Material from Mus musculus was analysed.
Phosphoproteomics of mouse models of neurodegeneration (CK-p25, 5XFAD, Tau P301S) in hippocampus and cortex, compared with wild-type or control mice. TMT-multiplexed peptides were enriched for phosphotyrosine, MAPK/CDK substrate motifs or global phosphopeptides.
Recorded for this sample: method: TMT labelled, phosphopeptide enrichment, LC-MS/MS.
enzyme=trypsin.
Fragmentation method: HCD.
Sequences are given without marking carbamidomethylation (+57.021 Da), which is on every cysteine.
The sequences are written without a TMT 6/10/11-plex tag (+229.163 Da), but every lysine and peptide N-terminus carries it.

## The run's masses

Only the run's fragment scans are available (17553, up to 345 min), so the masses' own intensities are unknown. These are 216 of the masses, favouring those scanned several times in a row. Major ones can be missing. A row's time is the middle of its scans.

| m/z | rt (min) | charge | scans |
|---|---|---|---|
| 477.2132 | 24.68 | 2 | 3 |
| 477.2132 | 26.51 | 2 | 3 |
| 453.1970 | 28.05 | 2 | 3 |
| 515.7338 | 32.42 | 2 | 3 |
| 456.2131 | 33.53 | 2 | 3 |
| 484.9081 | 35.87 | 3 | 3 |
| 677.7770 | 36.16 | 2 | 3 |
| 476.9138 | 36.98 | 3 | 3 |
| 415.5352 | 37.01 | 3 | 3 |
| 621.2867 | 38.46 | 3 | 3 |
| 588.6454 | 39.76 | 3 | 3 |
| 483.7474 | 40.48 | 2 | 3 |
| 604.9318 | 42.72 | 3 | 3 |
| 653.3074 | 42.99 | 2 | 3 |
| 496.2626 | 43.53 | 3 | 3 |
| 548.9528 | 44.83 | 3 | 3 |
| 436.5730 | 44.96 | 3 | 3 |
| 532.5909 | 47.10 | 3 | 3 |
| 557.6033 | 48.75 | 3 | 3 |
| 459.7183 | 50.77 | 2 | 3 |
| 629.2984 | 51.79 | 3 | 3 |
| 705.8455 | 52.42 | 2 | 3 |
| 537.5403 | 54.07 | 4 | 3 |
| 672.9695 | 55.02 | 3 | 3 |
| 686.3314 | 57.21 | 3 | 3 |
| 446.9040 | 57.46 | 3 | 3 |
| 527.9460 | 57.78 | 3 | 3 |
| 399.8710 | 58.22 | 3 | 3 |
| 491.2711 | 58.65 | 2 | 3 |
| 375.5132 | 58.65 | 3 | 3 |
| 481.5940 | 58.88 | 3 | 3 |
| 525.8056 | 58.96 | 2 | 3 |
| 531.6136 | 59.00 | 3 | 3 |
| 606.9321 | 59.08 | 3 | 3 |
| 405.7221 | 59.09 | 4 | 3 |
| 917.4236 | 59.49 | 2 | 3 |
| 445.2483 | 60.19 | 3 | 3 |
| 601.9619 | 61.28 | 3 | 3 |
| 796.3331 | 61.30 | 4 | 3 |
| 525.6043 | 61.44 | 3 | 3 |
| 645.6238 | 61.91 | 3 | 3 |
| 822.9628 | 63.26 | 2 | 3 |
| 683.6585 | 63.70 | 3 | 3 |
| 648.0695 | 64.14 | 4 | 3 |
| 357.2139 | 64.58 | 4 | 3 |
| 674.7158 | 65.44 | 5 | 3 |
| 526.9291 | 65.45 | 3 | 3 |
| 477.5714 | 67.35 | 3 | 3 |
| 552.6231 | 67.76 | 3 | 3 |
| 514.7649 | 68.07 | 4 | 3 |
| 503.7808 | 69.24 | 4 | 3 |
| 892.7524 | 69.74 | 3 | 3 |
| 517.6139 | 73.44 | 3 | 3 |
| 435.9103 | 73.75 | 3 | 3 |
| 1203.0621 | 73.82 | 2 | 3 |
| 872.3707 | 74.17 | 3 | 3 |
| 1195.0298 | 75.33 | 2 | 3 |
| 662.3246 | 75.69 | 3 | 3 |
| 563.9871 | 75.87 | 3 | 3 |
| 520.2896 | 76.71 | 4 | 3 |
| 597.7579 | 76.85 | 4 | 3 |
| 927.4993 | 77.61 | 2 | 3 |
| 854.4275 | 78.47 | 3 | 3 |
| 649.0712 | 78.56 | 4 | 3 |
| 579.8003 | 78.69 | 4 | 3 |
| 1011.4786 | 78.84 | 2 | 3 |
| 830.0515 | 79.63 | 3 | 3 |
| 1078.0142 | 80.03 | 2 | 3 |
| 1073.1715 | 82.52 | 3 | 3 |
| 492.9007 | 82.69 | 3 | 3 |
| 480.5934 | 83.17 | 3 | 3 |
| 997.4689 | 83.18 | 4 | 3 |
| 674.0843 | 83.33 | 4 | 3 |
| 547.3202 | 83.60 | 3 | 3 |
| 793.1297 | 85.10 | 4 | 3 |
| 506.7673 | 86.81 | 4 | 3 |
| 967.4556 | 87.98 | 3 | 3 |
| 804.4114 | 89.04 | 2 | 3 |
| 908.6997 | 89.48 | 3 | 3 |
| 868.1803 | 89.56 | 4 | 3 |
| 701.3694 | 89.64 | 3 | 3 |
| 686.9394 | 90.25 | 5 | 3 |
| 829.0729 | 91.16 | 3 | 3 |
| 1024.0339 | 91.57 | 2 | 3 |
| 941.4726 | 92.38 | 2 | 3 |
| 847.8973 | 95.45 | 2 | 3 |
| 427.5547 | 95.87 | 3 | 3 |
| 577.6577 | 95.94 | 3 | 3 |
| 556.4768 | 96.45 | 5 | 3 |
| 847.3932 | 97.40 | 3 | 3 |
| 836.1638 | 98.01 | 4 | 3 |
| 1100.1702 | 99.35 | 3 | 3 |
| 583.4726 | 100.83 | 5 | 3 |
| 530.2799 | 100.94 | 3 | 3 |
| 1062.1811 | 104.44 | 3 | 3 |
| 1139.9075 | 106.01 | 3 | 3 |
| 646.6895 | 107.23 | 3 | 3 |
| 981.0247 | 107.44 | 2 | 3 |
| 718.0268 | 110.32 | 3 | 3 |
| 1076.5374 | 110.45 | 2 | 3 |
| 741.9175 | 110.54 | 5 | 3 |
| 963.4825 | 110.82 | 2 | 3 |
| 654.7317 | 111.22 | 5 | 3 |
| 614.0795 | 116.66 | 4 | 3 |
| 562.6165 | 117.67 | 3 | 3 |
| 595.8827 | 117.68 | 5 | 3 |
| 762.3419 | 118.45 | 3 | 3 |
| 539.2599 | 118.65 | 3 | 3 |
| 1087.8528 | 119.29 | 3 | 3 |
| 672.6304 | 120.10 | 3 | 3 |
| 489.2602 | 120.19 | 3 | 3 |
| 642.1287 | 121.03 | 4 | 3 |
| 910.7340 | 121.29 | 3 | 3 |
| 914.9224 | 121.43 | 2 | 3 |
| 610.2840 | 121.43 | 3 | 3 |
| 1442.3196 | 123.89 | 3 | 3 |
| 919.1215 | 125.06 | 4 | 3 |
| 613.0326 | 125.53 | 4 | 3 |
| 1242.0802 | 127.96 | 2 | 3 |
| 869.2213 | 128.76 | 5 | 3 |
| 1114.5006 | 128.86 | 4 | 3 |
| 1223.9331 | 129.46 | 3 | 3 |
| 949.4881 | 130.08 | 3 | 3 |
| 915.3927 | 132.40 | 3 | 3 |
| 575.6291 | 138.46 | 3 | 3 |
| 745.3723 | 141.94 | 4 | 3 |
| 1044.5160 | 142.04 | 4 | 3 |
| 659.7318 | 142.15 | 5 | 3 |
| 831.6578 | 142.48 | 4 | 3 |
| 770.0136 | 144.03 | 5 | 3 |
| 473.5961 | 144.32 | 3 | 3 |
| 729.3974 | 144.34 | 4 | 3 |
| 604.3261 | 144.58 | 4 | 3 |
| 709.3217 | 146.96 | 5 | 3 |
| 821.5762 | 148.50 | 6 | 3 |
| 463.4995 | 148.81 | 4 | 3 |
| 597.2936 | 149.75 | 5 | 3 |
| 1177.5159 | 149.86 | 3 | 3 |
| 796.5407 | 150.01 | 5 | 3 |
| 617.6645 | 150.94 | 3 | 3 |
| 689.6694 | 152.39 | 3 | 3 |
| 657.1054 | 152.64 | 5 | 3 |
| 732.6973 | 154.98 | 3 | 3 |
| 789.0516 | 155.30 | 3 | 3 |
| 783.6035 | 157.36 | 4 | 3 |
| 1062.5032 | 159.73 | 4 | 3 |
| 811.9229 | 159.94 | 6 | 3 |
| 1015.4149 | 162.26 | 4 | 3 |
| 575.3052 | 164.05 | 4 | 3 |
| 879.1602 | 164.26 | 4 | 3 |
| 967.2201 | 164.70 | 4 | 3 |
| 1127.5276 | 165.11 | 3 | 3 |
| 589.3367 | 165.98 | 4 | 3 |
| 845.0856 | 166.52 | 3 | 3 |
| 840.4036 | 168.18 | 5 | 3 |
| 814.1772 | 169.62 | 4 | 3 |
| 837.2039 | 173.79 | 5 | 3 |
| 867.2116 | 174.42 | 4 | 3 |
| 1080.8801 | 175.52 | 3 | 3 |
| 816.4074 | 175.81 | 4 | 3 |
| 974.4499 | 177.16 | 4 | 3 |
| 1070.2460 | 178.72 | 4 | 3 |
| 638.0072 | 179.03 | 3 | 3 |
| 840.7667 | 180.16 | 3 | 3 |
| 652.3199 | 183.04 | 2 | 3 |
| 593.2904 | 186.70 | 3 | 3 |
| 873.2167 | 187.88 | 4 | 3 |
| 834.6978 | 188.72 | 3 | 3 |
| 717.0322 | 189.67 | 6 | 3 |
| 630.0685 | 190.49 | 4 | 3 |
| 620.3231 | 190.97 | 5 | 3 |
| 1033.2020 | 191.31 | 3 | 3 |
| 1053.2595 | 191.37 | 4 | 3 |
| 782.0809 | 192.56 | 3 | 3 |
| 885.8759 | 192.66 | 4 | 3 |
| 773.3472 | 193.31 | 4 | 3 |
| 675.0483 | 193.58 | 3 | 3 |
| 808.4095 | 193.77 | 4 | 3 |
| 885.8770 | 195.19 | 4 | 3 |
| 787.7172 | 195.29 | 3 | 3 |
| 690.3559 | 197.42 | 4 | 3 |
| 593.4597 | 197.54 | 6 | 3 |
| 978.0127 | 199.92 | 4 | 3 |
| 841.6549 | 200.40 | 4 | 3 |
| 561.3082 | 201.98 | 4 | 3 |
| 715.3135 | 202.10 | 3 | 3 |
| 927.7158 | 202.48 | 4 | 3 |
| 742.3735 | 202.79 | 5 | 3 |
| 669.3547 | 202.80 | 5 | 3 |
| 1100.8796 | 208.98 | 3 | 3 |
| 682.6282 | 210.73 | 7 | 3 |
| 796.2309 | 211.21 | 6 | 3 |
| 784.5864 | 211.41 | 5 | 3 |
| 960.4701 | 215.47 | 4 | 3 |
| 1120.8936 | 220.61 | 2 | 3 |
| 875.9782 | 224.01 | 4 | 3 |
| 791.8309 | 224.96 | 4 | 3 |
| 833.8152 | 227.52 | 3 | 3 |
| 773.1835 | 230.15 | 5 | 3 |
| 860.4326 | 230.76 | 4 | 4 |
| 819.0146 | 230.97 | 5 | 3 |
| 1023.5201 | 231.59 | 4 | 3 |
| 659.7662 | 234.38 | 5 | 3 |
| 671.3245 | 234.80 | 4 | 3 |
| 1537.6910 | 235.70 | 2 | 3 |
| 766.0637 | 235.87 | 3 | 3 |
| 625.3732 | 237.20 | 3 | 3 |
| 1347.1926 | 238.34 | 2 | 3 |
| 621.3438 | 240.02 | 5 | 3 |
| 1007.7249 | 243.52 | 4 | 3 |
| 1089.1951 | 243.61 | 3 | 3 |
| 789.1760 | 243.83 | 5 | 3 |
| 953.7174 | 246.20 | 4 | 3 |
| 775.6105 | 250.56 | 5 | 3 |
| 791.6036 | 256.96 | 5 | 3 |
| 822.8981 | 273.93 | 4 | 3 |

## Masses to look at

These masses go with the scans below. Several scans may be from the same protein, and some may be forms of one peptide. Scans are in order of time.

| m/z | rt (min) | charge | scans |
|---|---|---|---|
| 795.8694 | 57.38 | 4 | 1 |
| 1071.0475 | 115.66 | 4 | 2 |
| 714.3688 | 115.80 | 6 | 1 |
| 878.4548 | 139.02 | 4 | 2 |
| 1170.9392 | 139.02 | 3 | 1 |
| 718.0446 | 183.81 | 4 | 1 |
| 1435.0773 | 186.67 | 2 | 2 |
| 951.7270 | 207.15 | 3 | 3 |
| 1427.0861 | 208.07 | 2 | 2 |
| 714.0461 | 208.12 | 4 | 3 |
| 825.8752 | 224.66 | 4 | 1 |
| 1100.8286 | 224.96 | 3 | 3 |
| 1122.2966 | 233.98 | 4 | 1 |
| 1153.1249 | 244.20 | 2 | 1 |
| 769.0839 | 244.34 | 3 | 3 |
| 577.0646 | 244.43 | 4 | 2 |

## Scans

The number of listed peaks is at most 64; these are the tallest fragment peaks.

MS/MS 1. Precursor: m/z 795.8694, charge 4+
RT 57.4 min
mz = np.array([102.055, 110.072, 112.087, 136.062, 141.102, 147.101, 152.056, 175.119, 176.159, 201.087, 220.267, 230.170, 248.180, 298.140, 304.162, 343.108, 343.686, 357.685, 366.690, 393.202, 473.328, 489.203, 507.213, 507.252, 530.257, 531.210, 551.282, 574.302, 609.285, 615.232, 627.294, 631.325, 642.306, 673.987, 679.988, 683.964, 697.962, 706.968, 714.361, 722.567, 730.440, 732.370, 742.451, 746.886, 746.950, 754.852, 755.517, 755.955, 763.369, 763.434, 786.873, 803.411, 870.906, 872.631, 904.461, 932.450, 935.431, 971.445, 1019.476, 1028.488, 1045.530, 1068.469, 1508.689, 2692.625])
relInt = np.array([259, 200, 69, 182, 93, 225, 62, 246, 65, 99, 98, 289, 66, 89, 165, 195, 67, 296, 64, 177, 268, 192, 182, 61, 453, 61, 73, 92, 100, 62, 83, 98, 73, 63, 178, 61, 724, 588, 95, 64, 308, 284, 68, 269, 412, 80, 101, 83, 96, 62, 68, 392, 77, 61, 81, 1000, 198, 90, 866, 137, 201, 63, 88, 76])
Interpreted peaks: 102.055 -> immonium E, 110.072 -> immonium H, 112.087 -> immonium R-17, 175.119 -> y1, 230.170 -> cleaved tag, 298.140 -> int PAE, 304.162 -> y2, 530.257 -> y4, 574.302 -> b3, 631.325 -> b4, 714.361 -> b5-18, 732.370 -> b5, 763.369 -> int HSKT[Phospho], 803.411 -> b6, 870.906 -> y12-98^2, 904.461 -> a7, 932.450 -> b7, 935.431 -> y13-98^2, 1019.476 -> y15-98^2, 1045.530 -> b8, 1068.469 -> y15^2
Best match: SQEGTAEIPAECQEEHSKT[Phospho]PEER
Posterior probability: 0.70
Also possible: SQEGTAEIPAECQEEHS[Phospho]KTPEER (confidence 0.25)
Positional isomers that this scan does not fully resolve.
Protein: 182 kDa tankyrase-1-binding protein (Tnks1bp1, P58871)

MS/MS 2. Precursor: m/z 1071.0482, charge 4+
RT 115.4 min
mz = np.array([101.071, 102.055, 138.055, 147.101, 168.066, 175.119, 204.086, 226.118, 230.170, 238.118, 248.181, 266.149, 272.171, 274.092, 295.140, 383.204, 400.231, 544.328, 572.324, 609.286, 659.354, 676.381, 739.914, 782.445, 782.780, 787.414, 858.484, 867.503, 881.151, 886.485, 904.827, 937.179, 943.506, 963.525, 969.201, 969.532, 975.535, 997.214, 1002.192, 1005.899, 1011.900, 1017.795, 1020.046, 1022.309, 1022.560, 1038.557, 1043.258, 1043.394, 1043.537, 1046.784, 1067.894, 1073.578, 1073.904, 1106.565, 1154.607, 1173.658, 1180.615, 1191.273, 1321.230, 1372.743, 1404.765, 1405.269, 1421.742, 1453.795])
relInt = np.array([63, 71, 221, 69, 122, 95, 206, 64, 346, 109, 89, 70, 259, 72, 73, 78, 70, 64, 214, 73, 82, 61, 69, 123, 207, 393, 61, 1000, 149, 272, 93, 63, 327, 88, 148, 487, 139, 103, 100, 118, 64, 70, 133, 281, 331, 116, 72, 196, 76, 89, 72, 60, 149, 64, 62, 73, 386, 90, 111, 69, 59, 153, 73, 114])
Interpreted peaks: 101.071 -> immonium Q, 102.055 -> immonium E, 175.119 -> y1, 230.170 -> cleaved tag, 266.149 -> int PPA, 383.204 -> y3-17, 400.231 -> y3, 544.328 -> a4, 572.324 -> b4, 659.354 -> b5, 782.445 -> y20^3, 782.780 -> y20^3 13C, 787.414 -> b6, 858.484 -> a7, 867.503 -> y8, 886.485 -> b7, 943.506 -> b8, 1180.615 -> b11-98, 1404.765 -> y25-98^2, 1405.269 -> y25-98^2 13C
Best match: GEGVSQVGPGT[Phospho]PPAPES[Phospho]PRKPISGVQGNDPGISLPQR
Posterior probability: 0.60
Also possible: GEGVSQVGPGT[Phospho]PPAPESPRKPIS[Phospho]GVQGNDPGISLPQR (confidence 0.25)
Positional isomers that this scan does not fully resolve.
Protein: 182 kDa tankyrase-1-binding protein (Tnks1bp1, P58871)

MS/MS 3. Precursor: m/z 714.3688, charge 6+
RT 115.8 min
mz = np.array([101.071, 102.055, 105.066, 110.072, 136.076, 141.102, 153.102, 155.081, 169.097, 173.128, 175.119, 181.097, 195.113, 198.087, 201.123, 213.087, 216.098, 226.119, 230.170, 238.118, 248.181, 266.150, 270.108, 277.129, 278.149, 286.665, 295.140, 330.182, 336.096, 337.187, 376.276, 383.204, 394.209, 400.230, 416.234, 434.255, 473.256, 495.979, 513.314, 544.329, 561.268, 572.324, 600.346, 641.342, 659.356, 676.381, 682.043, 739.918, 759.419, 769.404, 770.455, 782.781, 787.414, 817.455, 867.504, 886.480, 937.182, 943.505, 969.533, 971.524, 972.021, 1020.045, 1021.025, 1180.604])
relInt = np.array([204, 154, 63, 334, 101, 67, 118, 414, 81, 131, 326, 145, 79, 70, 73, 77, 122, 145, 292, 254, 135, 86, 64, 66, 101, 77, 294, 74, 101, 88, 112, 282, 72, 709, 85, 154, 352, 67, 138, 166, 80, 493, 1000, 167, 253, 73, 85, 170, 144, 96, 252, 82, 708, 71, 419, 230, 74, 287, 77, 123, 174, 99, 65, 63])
Interpreted peaks: 101.071 -> immonium Q, 102.055 -> immonium E, 141.102 -> int PA-28, 155.081 -> int GP, 169.097 -> int PA, 173.128 -> int IS-28, 175.119 -> y1, 195.113 -> int PP, 198.087 -> int SQ-18, 201.123 -> int IS, 213.087 -> int DP, 216.098 -> int SQ, 226.119 -> int PQ, 230.170 -> cleaved tag, 266.150 -> int PPA, 270.108 -> int DPG, 336.096 -> int PGT[Phospho], 383.204 -> y3-17, 400.230 -> y3, 416.234 -> b2, 434.255 -> y8^2, 473.256 -> b3, 513.314 -> y4, 544.329 -> a4, 572.324 -> b4, 600.346 -> y5, 659.356 -> b5, 759.419 -> a6, 769.404 -> b6-18, 770.455 -> y7, 787.414 -> b6, 867.504 -> y8, 886.480 -> b7, 943.505 -> b8
Best match: GEGVSQVGPGT[Phospho]PPAPES[Phospho]PRKPISGVQGNDPGISLPQR
Posterior probability: 0.55
Also possible: GEGVSQVGPGT[Phospho]PPAPESPRKPIS[Phospho]GVQGNDPGISLPQR (confidence 0.20); GEGVSQVGPGTPPAPES[Phospho]PRKPIS[Phospho]GVQGNDPGISLPQR (confidence 0.10)
Positional isomers that this scan does not fully resolve.
Protein: 182 kDa tankyrase-1-binding protein (Tnks1bp1, P58871)

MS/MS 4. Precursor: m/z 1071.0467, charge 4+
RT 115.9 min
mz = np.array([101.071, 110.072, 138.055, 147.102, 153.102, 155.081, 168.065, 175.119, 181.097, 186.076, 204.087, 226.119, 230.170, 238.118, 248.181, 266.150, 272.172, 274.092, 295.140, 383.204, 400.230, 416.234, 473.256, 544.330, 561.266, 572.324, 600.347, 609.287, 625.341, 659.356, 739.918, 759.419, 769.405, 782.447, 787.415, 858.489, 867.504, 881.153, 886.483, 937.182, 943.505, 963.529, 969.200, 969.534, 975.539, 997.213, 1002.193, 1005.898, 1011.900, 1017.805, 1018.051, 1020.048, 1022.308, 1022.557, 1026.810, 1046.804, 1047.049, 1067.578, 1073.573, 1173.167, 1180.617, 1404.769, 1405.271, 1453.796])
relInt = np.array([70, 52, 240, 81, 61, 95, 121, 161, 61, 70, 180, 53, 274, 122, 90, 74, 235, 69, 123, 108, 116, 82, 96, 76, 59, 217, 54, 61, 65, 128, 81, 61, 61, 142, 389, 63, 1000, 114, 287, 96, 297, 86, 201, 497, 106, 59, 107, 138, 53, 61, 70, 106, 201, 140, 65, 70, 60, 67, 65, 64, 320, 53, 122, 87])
Interpreted peaks: 101.071 -> immonium Q, 155.081 -> int GP, 175.119 -> y1, 226.119 -> int PQ, 230.170 -> cleaved tag, 266.150 -> int PPA, 383.204 -> y3-17, 400.230 -> y3, 416.234 -> b2, 473.256 -> b3, 544.330 -> a4, 572.324 -> b4, 600.347 -> y5, 659.356 -> b5, 759.419 -> a6, 769.405 -> b6-18, 782.447 -> y20^3, 787.415 -> b6, 858.489 -> a7, 867.504 -> y8, 886.483 -> b7, 943.505 -> b8, 1173.167 -> y20^2, 1180.617 -> b11-98, 1404.769 -> y25-98^2, 1405.271 -> y25-98^2 13C
Best match: GEGVSQVGPGT[Phospho]PPAPES[Phospho]PRKPISGVQGNDPGISLPQR
Posterior probability: 0.85
Also possible: GEGVSQVGPGT[Phospho]PPAPESPRKPIS[Phospho]GVQGNDPGISLPQR (confidence 0.05)
Positional isomers that this scan does not fully resolve.
Protein: 182 kDa tankyrase-1-binding protein (Tnks1bp1, P58871)

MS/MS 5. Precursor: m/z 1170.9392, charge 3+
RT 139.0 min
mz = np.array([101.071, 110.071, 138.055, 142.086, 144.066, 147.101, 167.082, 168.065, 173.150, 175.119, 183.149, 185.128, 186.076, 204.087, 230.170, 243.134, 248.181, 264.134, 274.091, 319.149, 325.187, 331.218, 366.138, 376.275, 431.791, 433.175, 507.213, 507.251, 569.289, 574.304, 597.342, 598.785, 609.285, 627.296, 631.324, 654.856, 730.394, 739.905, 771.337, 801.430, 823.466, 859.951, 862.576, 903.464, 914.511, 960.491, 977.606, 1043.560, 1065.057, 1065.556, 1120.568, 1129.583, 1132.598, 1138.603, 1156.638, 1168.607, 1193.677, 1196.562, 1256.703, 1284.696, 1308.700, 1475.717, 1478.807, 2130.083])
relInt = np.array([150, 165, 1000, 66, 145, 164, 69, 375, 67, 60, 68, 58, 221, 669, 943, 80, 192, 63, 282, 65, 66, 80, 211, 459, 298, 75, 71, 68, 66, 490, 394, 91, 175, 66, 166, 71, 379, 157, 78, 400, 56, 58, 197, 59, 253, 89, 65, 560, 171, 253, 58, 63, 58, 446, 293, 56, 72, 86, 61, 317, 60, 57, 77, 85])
Interpreted peaks: 101.071 -> immonium Q, 185.128 -> int AL, 230.170 -> cleaved tag, 243.134 -> int LE, 325.187 -> int PLN, 331.218 -> b1, 376.275 -> y1, 431.791 -> y3^2, 574.304 -> b3, 597.342 -> y6^2, 631.324 -> b4, 654.856 -> y7^2, 730.394 -> b5, 739.905 -> y9^2, 801.430 -> b6, 859.951 -> y11-17^2, 862.576 -> y3, 914.511 -> b7, 977.606 -> y4, 1043.560 -> b8, 1065.057 -> y15-98^2, 1065.556 -> y15-98^2 13C, 1156.638 -> b9, 1193.677 -> y6, 1256.703 -> a10, 1284.696 -> b10, 1308.700 -> y7, 1478.807 -> y9
Best match: TQDGVALEIQPLNS[Phospho]QEGLDSEDKEK
Posterior probability: 0.99
Protein: Plasma membrane calcium-transporting ATPase 4 (Atp2b4, Q6Q477)

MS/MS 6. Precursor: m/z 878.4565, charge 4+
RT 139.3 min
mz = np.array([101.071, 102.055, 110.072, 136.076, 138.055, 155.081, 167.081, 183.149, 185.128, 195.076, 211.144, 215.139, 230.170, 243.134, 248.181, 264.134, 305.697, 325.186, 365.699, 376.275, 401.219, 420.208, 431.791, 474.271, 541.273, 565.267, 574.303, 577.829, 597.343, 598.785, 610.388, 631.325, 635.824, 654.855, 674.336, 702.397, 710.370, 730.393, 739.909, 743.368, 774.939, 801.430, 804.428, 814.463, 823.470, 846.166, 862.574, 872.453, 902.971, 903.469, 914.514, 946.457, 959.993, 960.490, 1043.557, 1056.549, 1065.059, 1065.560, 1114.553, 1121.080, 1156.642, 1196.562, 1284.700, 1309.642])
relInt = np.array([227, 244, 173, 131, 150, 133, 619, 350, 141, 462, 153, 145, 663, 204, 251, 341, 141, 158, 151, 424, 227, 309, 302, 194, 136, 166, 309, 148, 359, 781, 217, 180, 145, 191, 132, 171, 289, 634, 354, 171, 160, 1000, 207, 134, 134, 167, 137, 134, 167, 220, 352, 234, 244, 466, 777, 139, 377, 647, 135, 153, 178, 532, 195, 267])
Same neutral mass as scan 5, at another charge and at about the same time. Shared peaks include that scan's b9, b10, y1, y3, y3^2, y6^2, y7^2 and y9^2.
Interpreted peaks: 101.071 -> immonium Q, 102.055 -> immonium E, 230.170 -> cleaved tag, 325.186 -> int PLN, 376.275 -> y1, 431.791 -> y3^2, 574.303 -> b3, 597.343 -> y6^2, 631.325 -> b4, 654.855 -> y7^2, 702.397 -> y8-18^2, 730.393 -> b5, 739.909 -> y9^2, 801.430 -> b6, 804.428 -> y10^2, 862.574 -> y3, 902.971 -> y12-98^2, 903.469 -> y12-98^2 13C, 914.514 -> b7, 959.993 -> y13-98^2, 960.490 -> y13-98^2 13C, 1043.557 -> b8, 1065.059 -> y15-98^2, 1065.560 -> y15-98^2 13C, 1156.642 -> b9, 1284.700 -> b10
Best match: TQDGVALEIQPLNS[Phospho]QEGLDSEDKEK
Posterior probability: 0.99
Protein: Plasma membrane calcium-transporting ATPase 4 (Atp2b4, Q6Q477)

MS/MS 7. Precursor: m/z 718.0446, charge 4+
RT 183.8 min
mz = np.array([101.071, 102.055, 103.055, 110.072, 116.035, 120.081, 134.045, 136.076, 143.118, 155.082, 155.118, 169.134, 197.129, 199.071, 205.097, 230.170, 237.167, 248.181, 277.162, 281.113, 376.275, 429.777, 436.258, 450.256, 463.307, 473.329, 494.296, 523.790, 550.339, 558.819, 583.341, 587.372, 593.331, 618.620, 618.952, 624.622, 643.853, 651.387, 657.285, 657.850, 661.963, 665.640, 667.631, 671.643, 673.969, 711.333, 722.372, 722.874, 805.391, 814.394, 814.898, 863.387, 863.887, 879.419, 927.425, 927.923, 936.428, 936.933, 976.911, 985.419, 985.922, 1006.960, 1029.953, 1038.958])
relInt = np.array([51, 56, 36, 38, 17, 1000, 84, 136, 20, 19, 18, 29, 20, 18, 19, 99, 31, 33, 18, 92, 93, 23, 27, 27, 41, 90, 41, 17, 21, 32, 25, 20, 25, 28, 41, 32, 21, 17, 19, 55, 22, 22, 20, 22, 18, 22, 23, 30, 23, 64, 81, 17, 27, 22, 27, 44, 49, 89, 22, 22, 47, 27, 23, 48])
Interpreted peaks: 102.055 -> immonium E, 116.035 -> y1-18, 120.081 -> immonium F, 134.045 -> y1, 205.097 -> int GF, 230.170 -> cleaved tag, 281.113 -> y2, 429.777 -> b4^2, 494.296 -> b5^2, 558.819 -> b6^2, 593.331 -> b7-98^2, 657.850 -> b8-98^2, 722.372 -> b9-98^2, 722.874 -> b9-98^2 13C, 863.387 -> b11-98^2, 863.887 -> b11-98^2 13C, 985.419 -> b13-98^2, 985.922 -> b13-98^2 13C
Best match: AEAKEES[Phospho]EES[Phospho]DEDM[Oxidation]GFGLFD
Posterior probability: 0.99
Protein: Large ribosomal subunit protein uL10 (Rplp0, P14869)

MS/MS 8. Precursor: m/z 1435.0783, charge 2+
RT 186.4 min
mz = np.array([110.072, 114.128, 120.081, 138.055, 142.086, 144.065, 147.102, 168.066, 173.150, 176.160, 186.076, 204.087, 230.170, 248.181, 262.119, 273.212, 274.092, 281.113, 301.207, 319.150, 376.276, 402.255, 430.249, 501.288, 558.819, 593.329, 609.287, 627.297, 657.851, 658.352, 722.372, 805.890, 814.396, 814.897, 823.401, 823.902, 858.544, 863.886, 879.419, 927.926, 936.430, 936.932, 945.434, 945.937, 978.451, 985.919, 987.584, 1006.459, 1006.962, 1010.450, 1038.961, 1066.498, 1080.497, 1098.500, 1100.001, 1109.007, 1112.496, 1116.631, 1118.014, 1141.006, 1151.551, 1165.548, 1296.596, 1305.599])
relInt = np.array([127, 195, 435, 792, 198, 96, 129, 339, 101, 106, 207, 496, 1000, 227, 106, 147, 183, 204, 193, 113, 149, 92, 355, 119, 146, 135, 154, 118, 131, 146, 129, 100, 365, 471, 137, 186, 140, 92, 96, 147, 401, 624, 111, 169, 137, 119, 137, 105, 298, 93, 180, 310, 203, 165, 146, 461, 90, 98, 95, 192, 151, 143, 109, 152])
Interpreted peaks: 120.081 -> immonium F, 230.170 -> cleaved tag, 273.212 -> a1, 281.113 -> y2, 301.207 -> b1, 402.255 -> a2, 430.249 -> b2, 501.288 -> b3, 858.544 -> b4, 987.584 -> b5, 1116.631 -> b6
Best match: AEAKEES[Phospho]EES[Phospho]DEDM[Oxidation]GFGLFD
Posterior probability: 0.90
Protein: Large ribosomal subunit protein uL10 (Rplp0, P14869)

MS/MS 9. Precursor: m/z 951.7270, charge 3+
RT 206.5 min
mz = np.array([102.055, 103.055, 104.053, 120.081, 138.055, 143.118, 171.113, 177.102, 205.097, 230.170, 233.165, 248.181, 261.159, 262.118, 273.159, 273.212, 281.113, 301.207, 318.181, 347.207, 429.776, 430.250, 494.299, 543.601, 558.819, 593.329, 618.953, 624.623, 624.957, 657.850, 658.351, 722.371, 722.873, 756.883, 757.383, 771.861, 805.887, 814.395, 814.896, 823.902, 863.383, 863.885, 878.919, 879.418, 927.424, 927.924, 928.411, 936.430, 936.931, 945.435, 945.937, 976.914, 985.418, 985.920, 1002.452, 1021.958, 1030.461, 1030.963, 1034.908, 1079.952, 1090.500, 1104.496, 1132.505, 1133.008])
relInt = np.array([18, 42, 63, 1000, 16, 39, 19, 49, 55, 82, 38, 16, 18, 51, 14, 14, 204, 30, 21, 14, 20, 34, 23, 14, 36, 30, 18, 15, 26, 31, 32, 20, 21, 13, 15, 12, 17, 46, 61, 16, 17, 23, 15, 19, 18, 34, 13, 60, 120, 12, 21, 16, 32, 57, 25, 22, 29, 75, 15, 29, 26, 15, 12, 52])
Compared with scan 8, this peptide measures about 15.98 Da lighter. Shared peaks include that scan's b1, b2 and y2.
Interpreted peaks: 102.055 -> immonium E, 104.053 -> immonium M, 120.081 -> immonium F, 143.118 -> int GL-28, 171.113 -> int GL, 177.102 -> int GF-28, 205.097 -> int GF, 230.170 -> cleaved tag, 233.165 -> int LF-28, 261.159 -> int LF, 262.118 -> int GFG, 273.212 -> a1, 281.113 -> y2, 301.207 -> b1, 318.181 -> int FGL, 429.776 -> b4^2, 430.250 -> b2, 494.299 -> b5^2, 558.819 -> b6^2, 593.329 -> b7-98^2, 657.850 -> b8-98^2, 658.351 -> b8-98^2 13C, 722.371 -> b9-98^2, 722.873 -> b9-98^2 13C, 863.383 -> b11-98^2, 863.885 -> b11-98^2 13C, 985.418 -> b13-98^2, 985.920 -> b13-98^2 13C
Best match: AEAKEES[Phospho]EES[Phospho]DEDMGFGLFD
Posterior probability: 0.99
Protein: Large ribosomal subunit protein uL10 (Rplp0, P14869)

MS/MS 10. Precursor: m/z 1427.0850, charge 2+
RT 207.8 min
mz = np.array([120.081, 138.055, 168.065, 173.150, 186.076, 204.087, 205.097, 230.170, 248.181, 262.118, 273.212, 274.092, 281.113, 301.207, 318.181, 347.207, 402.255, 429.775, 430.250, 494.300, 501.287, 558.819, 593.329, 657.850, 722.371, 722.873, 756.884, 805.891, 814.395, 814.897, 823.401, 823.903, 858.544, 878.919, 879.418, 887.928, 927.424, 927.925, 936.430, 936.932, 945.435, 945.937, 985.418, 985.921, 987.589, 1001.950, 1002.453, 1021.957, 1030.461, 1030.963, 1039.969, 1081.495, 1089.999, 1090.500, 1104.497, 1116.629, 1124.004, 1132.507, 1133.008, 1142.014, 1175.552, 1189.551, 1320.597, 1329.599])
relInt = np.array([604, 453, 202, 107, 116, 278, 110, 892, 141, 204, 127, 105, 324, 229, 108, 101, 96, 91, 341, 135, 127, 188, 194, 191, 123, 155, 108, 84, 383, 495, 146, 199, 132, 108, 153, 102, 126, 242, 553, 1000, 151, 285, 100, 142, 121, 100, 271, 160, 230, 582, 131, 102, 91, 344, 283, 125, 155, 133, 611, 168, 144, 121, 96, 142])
The same neutral mass as scan 9, at another charge. The peaks in common include scan 9's b1, b2 and y2.
Interpreted peaks: 120.081 -> immonium F, 230.170 -> cleaved tag, 273.212 -> a1, 281.113 -> y2, 301.207 -> b1, 402.255 -> a2, 430.250 -> b2, 501.287 -> b3, 858.544 -> b4, 985.418 -> b13-98^2, 985.921 -> b13-98^2 13C, 987.589 -> b5, 1116.629 -> b6
Best match: AEAKEES[Phospho]EES[Phospho]DEDMGFGLFD
Posterior probability: 0.90
Protein: Large ribosomal subunit protein uL10 (Rplp0, P14869)

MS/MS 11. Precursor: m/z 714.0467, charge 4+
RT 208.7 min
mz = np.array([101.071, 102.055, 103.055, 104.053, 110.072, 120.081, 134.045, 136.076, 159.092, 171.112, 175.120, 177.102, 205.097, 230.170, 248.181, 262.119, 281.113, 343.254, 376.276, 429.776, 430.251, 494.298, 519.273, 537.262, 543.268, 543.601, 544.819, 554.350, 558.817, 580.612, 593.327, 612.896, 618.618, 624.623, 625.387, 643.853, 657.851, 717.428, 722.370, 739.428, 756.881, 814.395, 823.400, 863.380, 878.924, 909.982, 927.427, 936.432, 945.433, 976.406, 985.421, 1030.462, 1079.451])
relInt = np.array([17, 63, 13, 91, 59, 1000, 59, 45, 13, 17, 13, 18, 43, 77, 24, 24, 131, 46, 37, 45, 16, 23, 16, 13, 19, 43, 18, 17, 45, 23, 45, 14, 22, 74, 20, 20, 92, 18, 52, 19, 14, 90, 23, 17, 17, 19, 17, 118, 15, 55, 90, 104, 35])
The same neutral mass as scan 9, at another charge, but 2 min later. The peaks in common include that scan's b2, b4^2, b5^2, b6^2 and y2.
Interpreted peaks: 102.055 -> immonium E, 104.053 -> immonium M, 120.081 -> immonium F, 134.045 -> y1, 171.112 -> int GL, 177.102 -> int GF-28, 205.097 -> int GF, 230.170 -> cleaved tag, 262.119 -> int GFG, 281.113 -> y2, 429.776 -> b4^2, 430.251 -> b2, 494.298 -> b5^2, 558.817 -> b6^2, 593.327 -> b7-98^2, 657.851 -> b8-98^2, 722.370 -> b9-98^2, 863.380 -> b11-98^2, 985.421 -> b13-98^2, 1079.451 -> b15-98^2
Best match: AEAKEES[Phospho]EES[Phospho]DEDMGFGLFD
Posterior probability: 0.99
Protein: Large ribosomal subunit protein uL10 (Rplp0, P14869)

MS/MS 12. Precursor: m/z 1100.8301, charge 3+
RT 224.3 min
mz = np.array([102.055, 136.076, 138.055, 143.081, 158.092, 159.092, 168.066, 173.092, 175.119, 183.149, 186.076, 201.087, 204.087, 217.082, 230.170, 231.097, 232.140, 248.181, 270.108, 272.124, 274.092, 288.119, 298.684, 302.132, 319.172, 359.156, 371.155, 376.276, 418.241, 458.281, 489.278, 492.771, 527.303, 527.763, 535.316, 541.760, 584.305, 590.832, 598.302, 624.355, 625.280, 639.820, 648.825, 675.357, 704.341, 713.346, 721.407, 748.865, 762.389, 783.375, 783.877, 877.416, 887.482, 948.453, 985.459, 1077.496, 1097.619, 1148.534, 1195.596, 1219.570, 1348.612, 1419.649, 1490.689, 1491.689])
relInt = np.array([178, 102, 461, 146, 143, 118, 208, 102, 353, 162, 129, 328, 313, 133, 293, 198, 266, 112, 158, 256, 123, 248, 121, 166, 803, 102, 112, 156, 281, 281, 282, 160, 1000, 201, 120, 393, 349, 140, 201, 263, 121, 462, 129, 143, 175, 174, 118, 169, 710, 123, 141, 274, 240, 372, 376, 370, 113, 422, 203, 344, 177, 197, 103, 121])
Interpreted peaks: 102.055 -> immonium E, 143.081 -> int AA, 158.092 -> y1-17, 159.092 -> immonium W, 173.092 -> int EA-28, 175.119 -> y1, 201.087 -> int EA, 217.082 -> int SE, 230.170 -> cleaved tag, 231.097 -> int TE, 232.140 -> y2, 270.108 -> int EAS-18, 272.124 -> int EAA, 288.119 -> int EAS, 302.132 -> int TEA, 319.172 -> y3, 359.156 -> int ASEA, 418.241 -> y4, 458.281 -> b2, 489.278 -> y5, 527.303 -> b3-98, 624.355 -> b4-98, 625.280 -> b3, 675.357 -> y6, 721.407 -> b5-98, 762.389 -> y7, 877.416 -> y8, 948.453 -> y9, 985.459 -> b7-98, 1077.496 -> y10, 1148.534 -> y11, 1195.596 -> b9-98, 1219.570 -> y12, 1348.612 -> y13, 1419.649 -> y14, 1490.689 -> y15, 1491.689 -> y15 13C
Best match: LDS[Phospho]PPPS[Phospho]PITEASEAAEAAEADSWAVSGR
Posterior probability: 0.99
Protein: 182 kDa tankyrase-1-binding protein (Tnks1bp1, P58871)

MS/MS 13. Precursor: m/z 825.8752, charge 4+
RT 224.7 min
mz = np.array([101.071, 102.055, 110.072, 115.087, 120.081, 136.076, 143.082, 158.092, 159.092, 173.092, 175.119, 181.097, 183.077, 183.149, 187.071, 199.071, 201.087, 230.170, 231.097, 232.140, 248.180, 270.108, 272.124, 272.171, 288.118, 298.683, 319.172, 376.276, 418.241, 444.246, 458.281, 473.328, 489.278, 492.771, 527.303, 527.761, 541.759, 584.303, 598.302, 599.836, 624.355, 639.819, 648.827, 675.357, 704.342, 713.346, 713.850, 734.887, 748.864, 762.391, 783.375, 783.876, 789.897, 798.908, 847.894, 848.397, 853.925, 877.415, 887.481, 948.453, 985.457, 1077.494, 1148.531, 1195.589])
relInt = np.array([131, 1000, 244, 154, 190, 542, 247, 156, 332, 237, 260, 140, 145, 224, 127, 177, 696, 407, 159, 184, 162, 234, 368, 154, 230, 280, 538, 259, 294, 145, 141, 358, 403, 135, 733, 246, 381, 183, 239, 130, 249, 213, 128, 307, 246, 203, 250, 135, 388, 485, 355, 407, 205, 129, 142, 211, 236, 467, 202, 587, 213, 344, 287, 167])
Same neutral mass as scan 12, at another charge and at about the same time. Shared peaks include that scan's y4, y5, y6, y7, y8, y9, y10 and y11.
Interpreted peaks: 102.055 -> immonium E, 158.092 -> y1-17, 159.092 -> immonium W, 175.119 -> y1, 230.170 -> cleaved tag, 232.140 -> y2, 270.108 -> int EAS-18, 272.124 -> int EAA, 288.118 -> int EAS, 319.172 -> y3, 418.241 -> y4, 458.281 -> b2, 489.278 -> y5, 527.303 -> b3-98, 624.355 -> b4-98, 675.357 -> y6, 762.391 -> y7, 877.415 -> y8, 948.453 -> y9, 985.457 -> b7-98, 1077.494 -> y10, 1148.531 -> y11, 1195.589 -> b9-98
Best match: LDS[Phospho]PPPS[Phospho]PITEASEAAEAAEADSWAVSGR
Posterior probability: 0.99
Protein: 182 kDa tankyrase-1-binding protein (Tnks1bp1, P58871)

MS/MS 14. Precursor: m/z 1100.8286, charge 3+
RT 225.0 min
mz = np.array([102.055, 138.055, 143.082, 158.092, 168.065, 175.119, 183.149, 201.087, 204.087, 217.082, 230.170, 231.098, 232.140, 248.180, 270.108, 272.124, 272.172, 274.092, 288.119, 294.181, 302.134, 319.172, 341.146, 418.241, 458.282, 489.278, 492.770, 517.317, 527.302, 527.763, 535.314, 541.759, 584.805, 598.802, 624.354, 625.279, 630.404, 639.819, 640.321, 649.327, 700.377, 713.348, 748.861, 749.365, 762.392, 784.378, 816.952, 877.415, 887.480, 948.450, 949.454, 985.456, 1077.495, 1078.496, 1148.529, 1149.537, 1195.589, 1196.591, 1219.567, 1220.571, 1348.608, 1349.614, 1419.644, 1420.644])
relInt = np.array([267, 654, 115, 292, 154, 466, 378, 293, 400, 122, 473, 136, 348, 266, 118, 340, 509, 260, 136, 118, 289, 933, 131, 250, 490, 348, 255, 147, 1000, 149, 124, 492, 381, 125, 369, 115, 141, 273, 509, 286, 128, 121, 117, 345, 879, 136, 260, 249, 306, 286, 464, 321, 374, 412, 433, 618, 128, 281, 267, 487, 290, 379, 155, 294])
Same precursor as scan 12. Shared peaks include that scan's y7, y8, y9, y10, y11, y12, y13 and y14.
Interpreted peaks: 102.055 -> immonium E, 158.092 -> y1-17, 175.119 -> y1, 230.170 -> cleaved tag, 232.140 -> y2, 270.108 -> int EAS-18, 272.124 -> int EAA, 288.119 -> int EAS, 302.134 -> int TEA, 319.172 -> y3, 418.241 -> y4, 458.282 -> b2, 489.278 -> y5, 527.302 -> b3-98, 624.354 -> b4-98, 625.279 -> b3, 762.392 -> y7, 877.415 -> y8, 948.450 -> y9, 985.456 -> b7-98, 1077.495 -> y10, 1078.496 -> y10 13C, 1148.529 -> y11, 1195.589 -> b9-98, 1219.567 -> y12, 1348.608 -> y13, 1349.614 -> y13 13C, 1419.644 -> y14
Best match: LDS[Phospho]PPPS[Phospho]PITEASEAAEAAEADSWAVSGR
Posterior probability: 0.99
Protein: 182 kDa tankyrase-1-binding protein (Tnks1bp1, P58871)

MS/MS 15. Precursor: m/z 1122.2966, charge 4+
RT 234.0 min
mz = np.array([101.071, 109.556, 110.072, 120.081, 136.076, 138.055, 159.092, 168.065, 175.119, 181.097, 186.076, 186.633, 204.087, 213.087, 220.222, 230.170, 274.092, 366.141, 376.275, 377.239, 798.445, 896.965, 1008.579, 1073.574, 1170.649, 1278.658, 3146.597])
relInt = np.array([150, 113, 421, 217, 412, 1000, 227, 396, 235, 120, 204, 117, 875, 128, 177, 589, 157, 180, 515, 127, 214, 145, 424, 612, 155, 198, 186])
Interpreted peaks: nothing assigned
Best match: no peptide assigned

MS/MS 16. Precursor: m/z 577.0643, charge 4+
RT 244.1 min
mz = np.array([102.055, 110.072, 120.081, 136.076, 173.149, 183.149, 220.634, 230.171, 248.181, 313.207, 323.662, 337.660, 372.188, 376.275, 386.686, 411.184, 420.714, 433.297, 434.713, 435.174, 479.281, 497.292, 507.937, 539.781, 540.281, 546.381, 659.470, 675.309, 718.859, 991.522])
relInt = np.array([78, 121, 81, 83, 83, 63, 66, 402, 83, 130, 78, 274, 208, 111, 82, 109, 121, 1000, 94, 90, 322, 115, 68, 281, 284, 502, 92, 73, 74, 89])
Interpreted peaks: 102.055 -> immonium E, 230.171 -> cleaved tag, 376.275 -> y1, 411.184 -> b1, 433.297 -> y2, 546.381 -> y3, 659.470 -> y4
Best match: T[Phospho]PS[Phospho]PPPPILEDIILGK
Posterior probability: 0.90
Protein: Zinc finger CCCH domain-containing protein 13 (Zc3h13, E9Q784)

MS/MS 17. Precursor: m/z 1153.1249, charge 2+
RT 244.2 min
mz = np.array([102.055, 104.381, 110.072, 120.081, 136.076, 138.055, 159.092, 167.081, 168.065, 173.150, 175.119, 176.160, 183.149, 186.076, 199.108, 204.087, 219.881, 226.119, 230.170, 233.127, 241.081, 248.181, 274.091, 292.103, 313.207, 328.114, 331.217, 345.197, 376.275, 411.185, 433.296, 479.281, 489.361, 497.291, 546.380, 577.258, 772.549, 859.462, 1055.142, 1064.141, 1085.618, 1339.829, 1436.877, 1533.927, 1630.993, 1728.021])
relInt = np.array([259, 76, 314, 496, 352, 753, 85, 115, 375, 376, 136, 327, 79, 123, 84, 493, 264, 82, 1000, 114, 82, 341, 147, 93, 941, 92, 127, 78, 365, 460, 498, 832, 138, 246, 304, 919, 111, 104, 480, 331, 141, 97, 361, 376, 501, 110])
Same neutral mass as scan 16, at another charge and at about the same time. Recurring here: scan 16's b1, y1, y2 and y3.
Interpreted peaks: 102.055 -> immonium E, 230.170 -> cleaved tag, 376.275 -> y1, 411.185 -> b1, 433.296 -> y2, 546.380 -> y3, 577.258 -> b3-98, 772.549 -> y5, 1339.829 -> y10, 1436.877 -> y11, 1533.927 -> y12, 1630.993 -> y13
Best match: T[Phospho]PS[Phospho]PPPPILEDIILGK
Posterior probability: 0.99
Protein: Zinc finger CCCH domain-containing protein 13 (Zc3h13, E9Q784)

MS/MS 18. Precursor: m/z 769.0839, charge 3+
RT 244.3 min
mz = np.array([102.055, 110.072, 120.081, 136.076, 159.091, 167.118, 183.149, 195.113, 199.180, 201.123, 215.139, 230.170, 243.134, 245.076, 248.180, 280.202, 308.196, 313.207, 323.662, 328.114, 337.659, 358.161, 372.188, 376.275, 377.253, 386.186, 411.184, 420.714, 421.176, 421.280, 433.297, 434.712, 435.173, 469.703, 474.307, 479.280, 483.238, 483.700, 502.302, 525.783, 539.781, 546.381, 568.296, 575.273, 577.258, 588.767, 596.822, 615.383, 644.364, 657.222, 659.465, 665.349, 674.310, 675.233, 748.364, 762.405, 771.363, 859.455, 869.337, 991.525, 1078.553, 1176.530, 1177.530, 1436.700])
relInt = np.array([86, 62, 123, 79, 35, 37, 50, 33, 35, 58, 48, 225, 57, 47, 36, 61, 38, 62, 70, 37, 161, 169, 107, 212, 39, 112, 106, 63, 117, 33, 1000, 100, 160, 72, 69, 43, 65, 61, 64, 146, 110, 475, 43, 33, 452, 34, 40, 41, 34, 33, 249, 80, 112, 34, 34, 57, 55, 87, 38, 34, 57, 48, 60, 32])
Same neutral mass as scan 16, in a different charge state and at about the same time. The peaks in common include that scan's b1, y1, y2, y3 and y4.
Interpreted peaks: 102.055 -> immonium E, 167.118 -> int PP-28, 195.113 -> int PP, 215.139 -> int LE-28, 230.170 -> cleaved tag, 243.134 -> int LE, 245.076 -> int ED, 308.196 -> int PPI, 358.161 -> int LED, 376.275 -> y1, 411.184 -> b1, 421.280 -> int PPIL, 433.297 -> y2, 502.302 -> int PPPPI, 546.381 -> y3, 568.296 -> int PILED, 577.258 -> b3-98, 615.383 -> int PPPPIL, 657.222 -> b3-18, 659.465 -> y4, 665.349 -> int PPILED, 674.310 -> b4-98, 675.233 -> b3, 771.363 -> b5-98, 869.337 -> b5, 1078.553 -> b8-98, 1176.530 -> b8, 1177.530 -> b8 13C
Best match: T[Phospho]PS[Phospho]PPPPILEDIILGK
Posterior probability: 0.99
Protein: Zinc finger CCCH domain-containing protein 13 (Zc3h13, E9Q784)

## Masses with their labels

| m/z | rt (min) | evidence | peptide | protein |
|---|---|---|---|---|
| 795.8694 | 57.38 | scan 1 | SQEGTAEIPAECQEEHSKT[Phospho]PEER (site uncertain) | Tnks1bp1 |
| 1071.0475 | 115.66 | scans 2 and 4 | GEGVSQVGPGT[Phospho]PPAPES[Phospho]PRKPISGVQGNDPGISLPQR (site uncertain) | Tnks1bp1 |
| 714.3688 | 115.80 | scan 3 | GEGVSQVGPGT[Phospho]PPAPES[Phospho]PRKPISGVQGNDPGISLPQR (site uncertain) | Tnks1bp1 |
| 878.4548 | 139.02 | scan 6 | TQDGVALEIQPLNS[Phospho]QEGLDSEDKEK | Atp2b4 |
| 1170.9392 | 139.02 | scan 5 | TQDGVALEIQPLNS[Phospho]QEGLDSEDKEK | Atp2b4 |
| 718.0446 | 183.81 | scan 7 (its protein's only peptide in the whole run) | AEAKEES[Phospho]EES[Phospho]DEDM[Oxidation]GFGLFD | Rplp0 (rests on one peptide) |
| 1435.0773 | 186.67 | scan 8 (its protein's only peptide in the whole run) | AEAKEES[Phospho]EES[Phospho]DEDM[Oxidation]GFGLFD | Rplp0 (rests on one peptide) |
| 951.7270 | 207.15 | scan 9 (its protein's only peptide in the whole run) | AEAKEES[Phospho]EES[Phospho]DEDMGFGLFD | Rplp0 (rests on one peptide) |
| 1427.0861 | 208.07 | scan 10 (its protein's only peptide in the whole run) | AEAKEES[Phospho]EES[Phospho]DEDMGFGLFD | Rplp0 (rests on one peptide) |
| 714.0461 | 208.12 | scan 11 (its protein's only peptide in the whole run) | AEAKEES[Phospho]EES[Phospho]DEDMGFGLFD | Rplp0 (rests on one peptide) |
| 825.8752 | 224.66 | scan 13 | LDS[Phospho]PPPS[Phospho]PITEASEAAEAAEADSWAVSGR | Tnks1bp1 |
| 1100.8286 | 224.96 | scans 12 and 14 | LDS[Phospho]PPPS[Phospho]PITEASEAAEAAEADSWAVSGR | Tnks1bp1 |
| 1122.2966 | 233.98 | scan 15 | no label | - |
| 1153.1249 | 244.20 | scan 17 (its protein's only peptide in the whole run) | T[Phospho]PS[Phospho]PPPPILEDIILGK | Zc3h13 (rests on one peptide) |
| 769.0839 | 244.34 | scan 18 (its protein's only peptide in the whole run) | T[Phospho]PS[Phospho]PPPPILEDIILGK | Zc3h13 (rests on one peptide) |
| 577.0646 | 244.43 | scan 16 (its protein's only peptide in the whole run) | T[Phospho]PS[Phospho]PPPPILEDIILGK | Zc3h13 (rests on one peptide) |

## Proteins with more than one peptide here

- Scans 1, 2, 3, 4, 12, 13 and 14: 3 peptides of 182 kDa tankyrase-1-binding protein (Tnks1bp1, P58871). These scans cover residues 220-242 and 494-559 of its 1720 residues.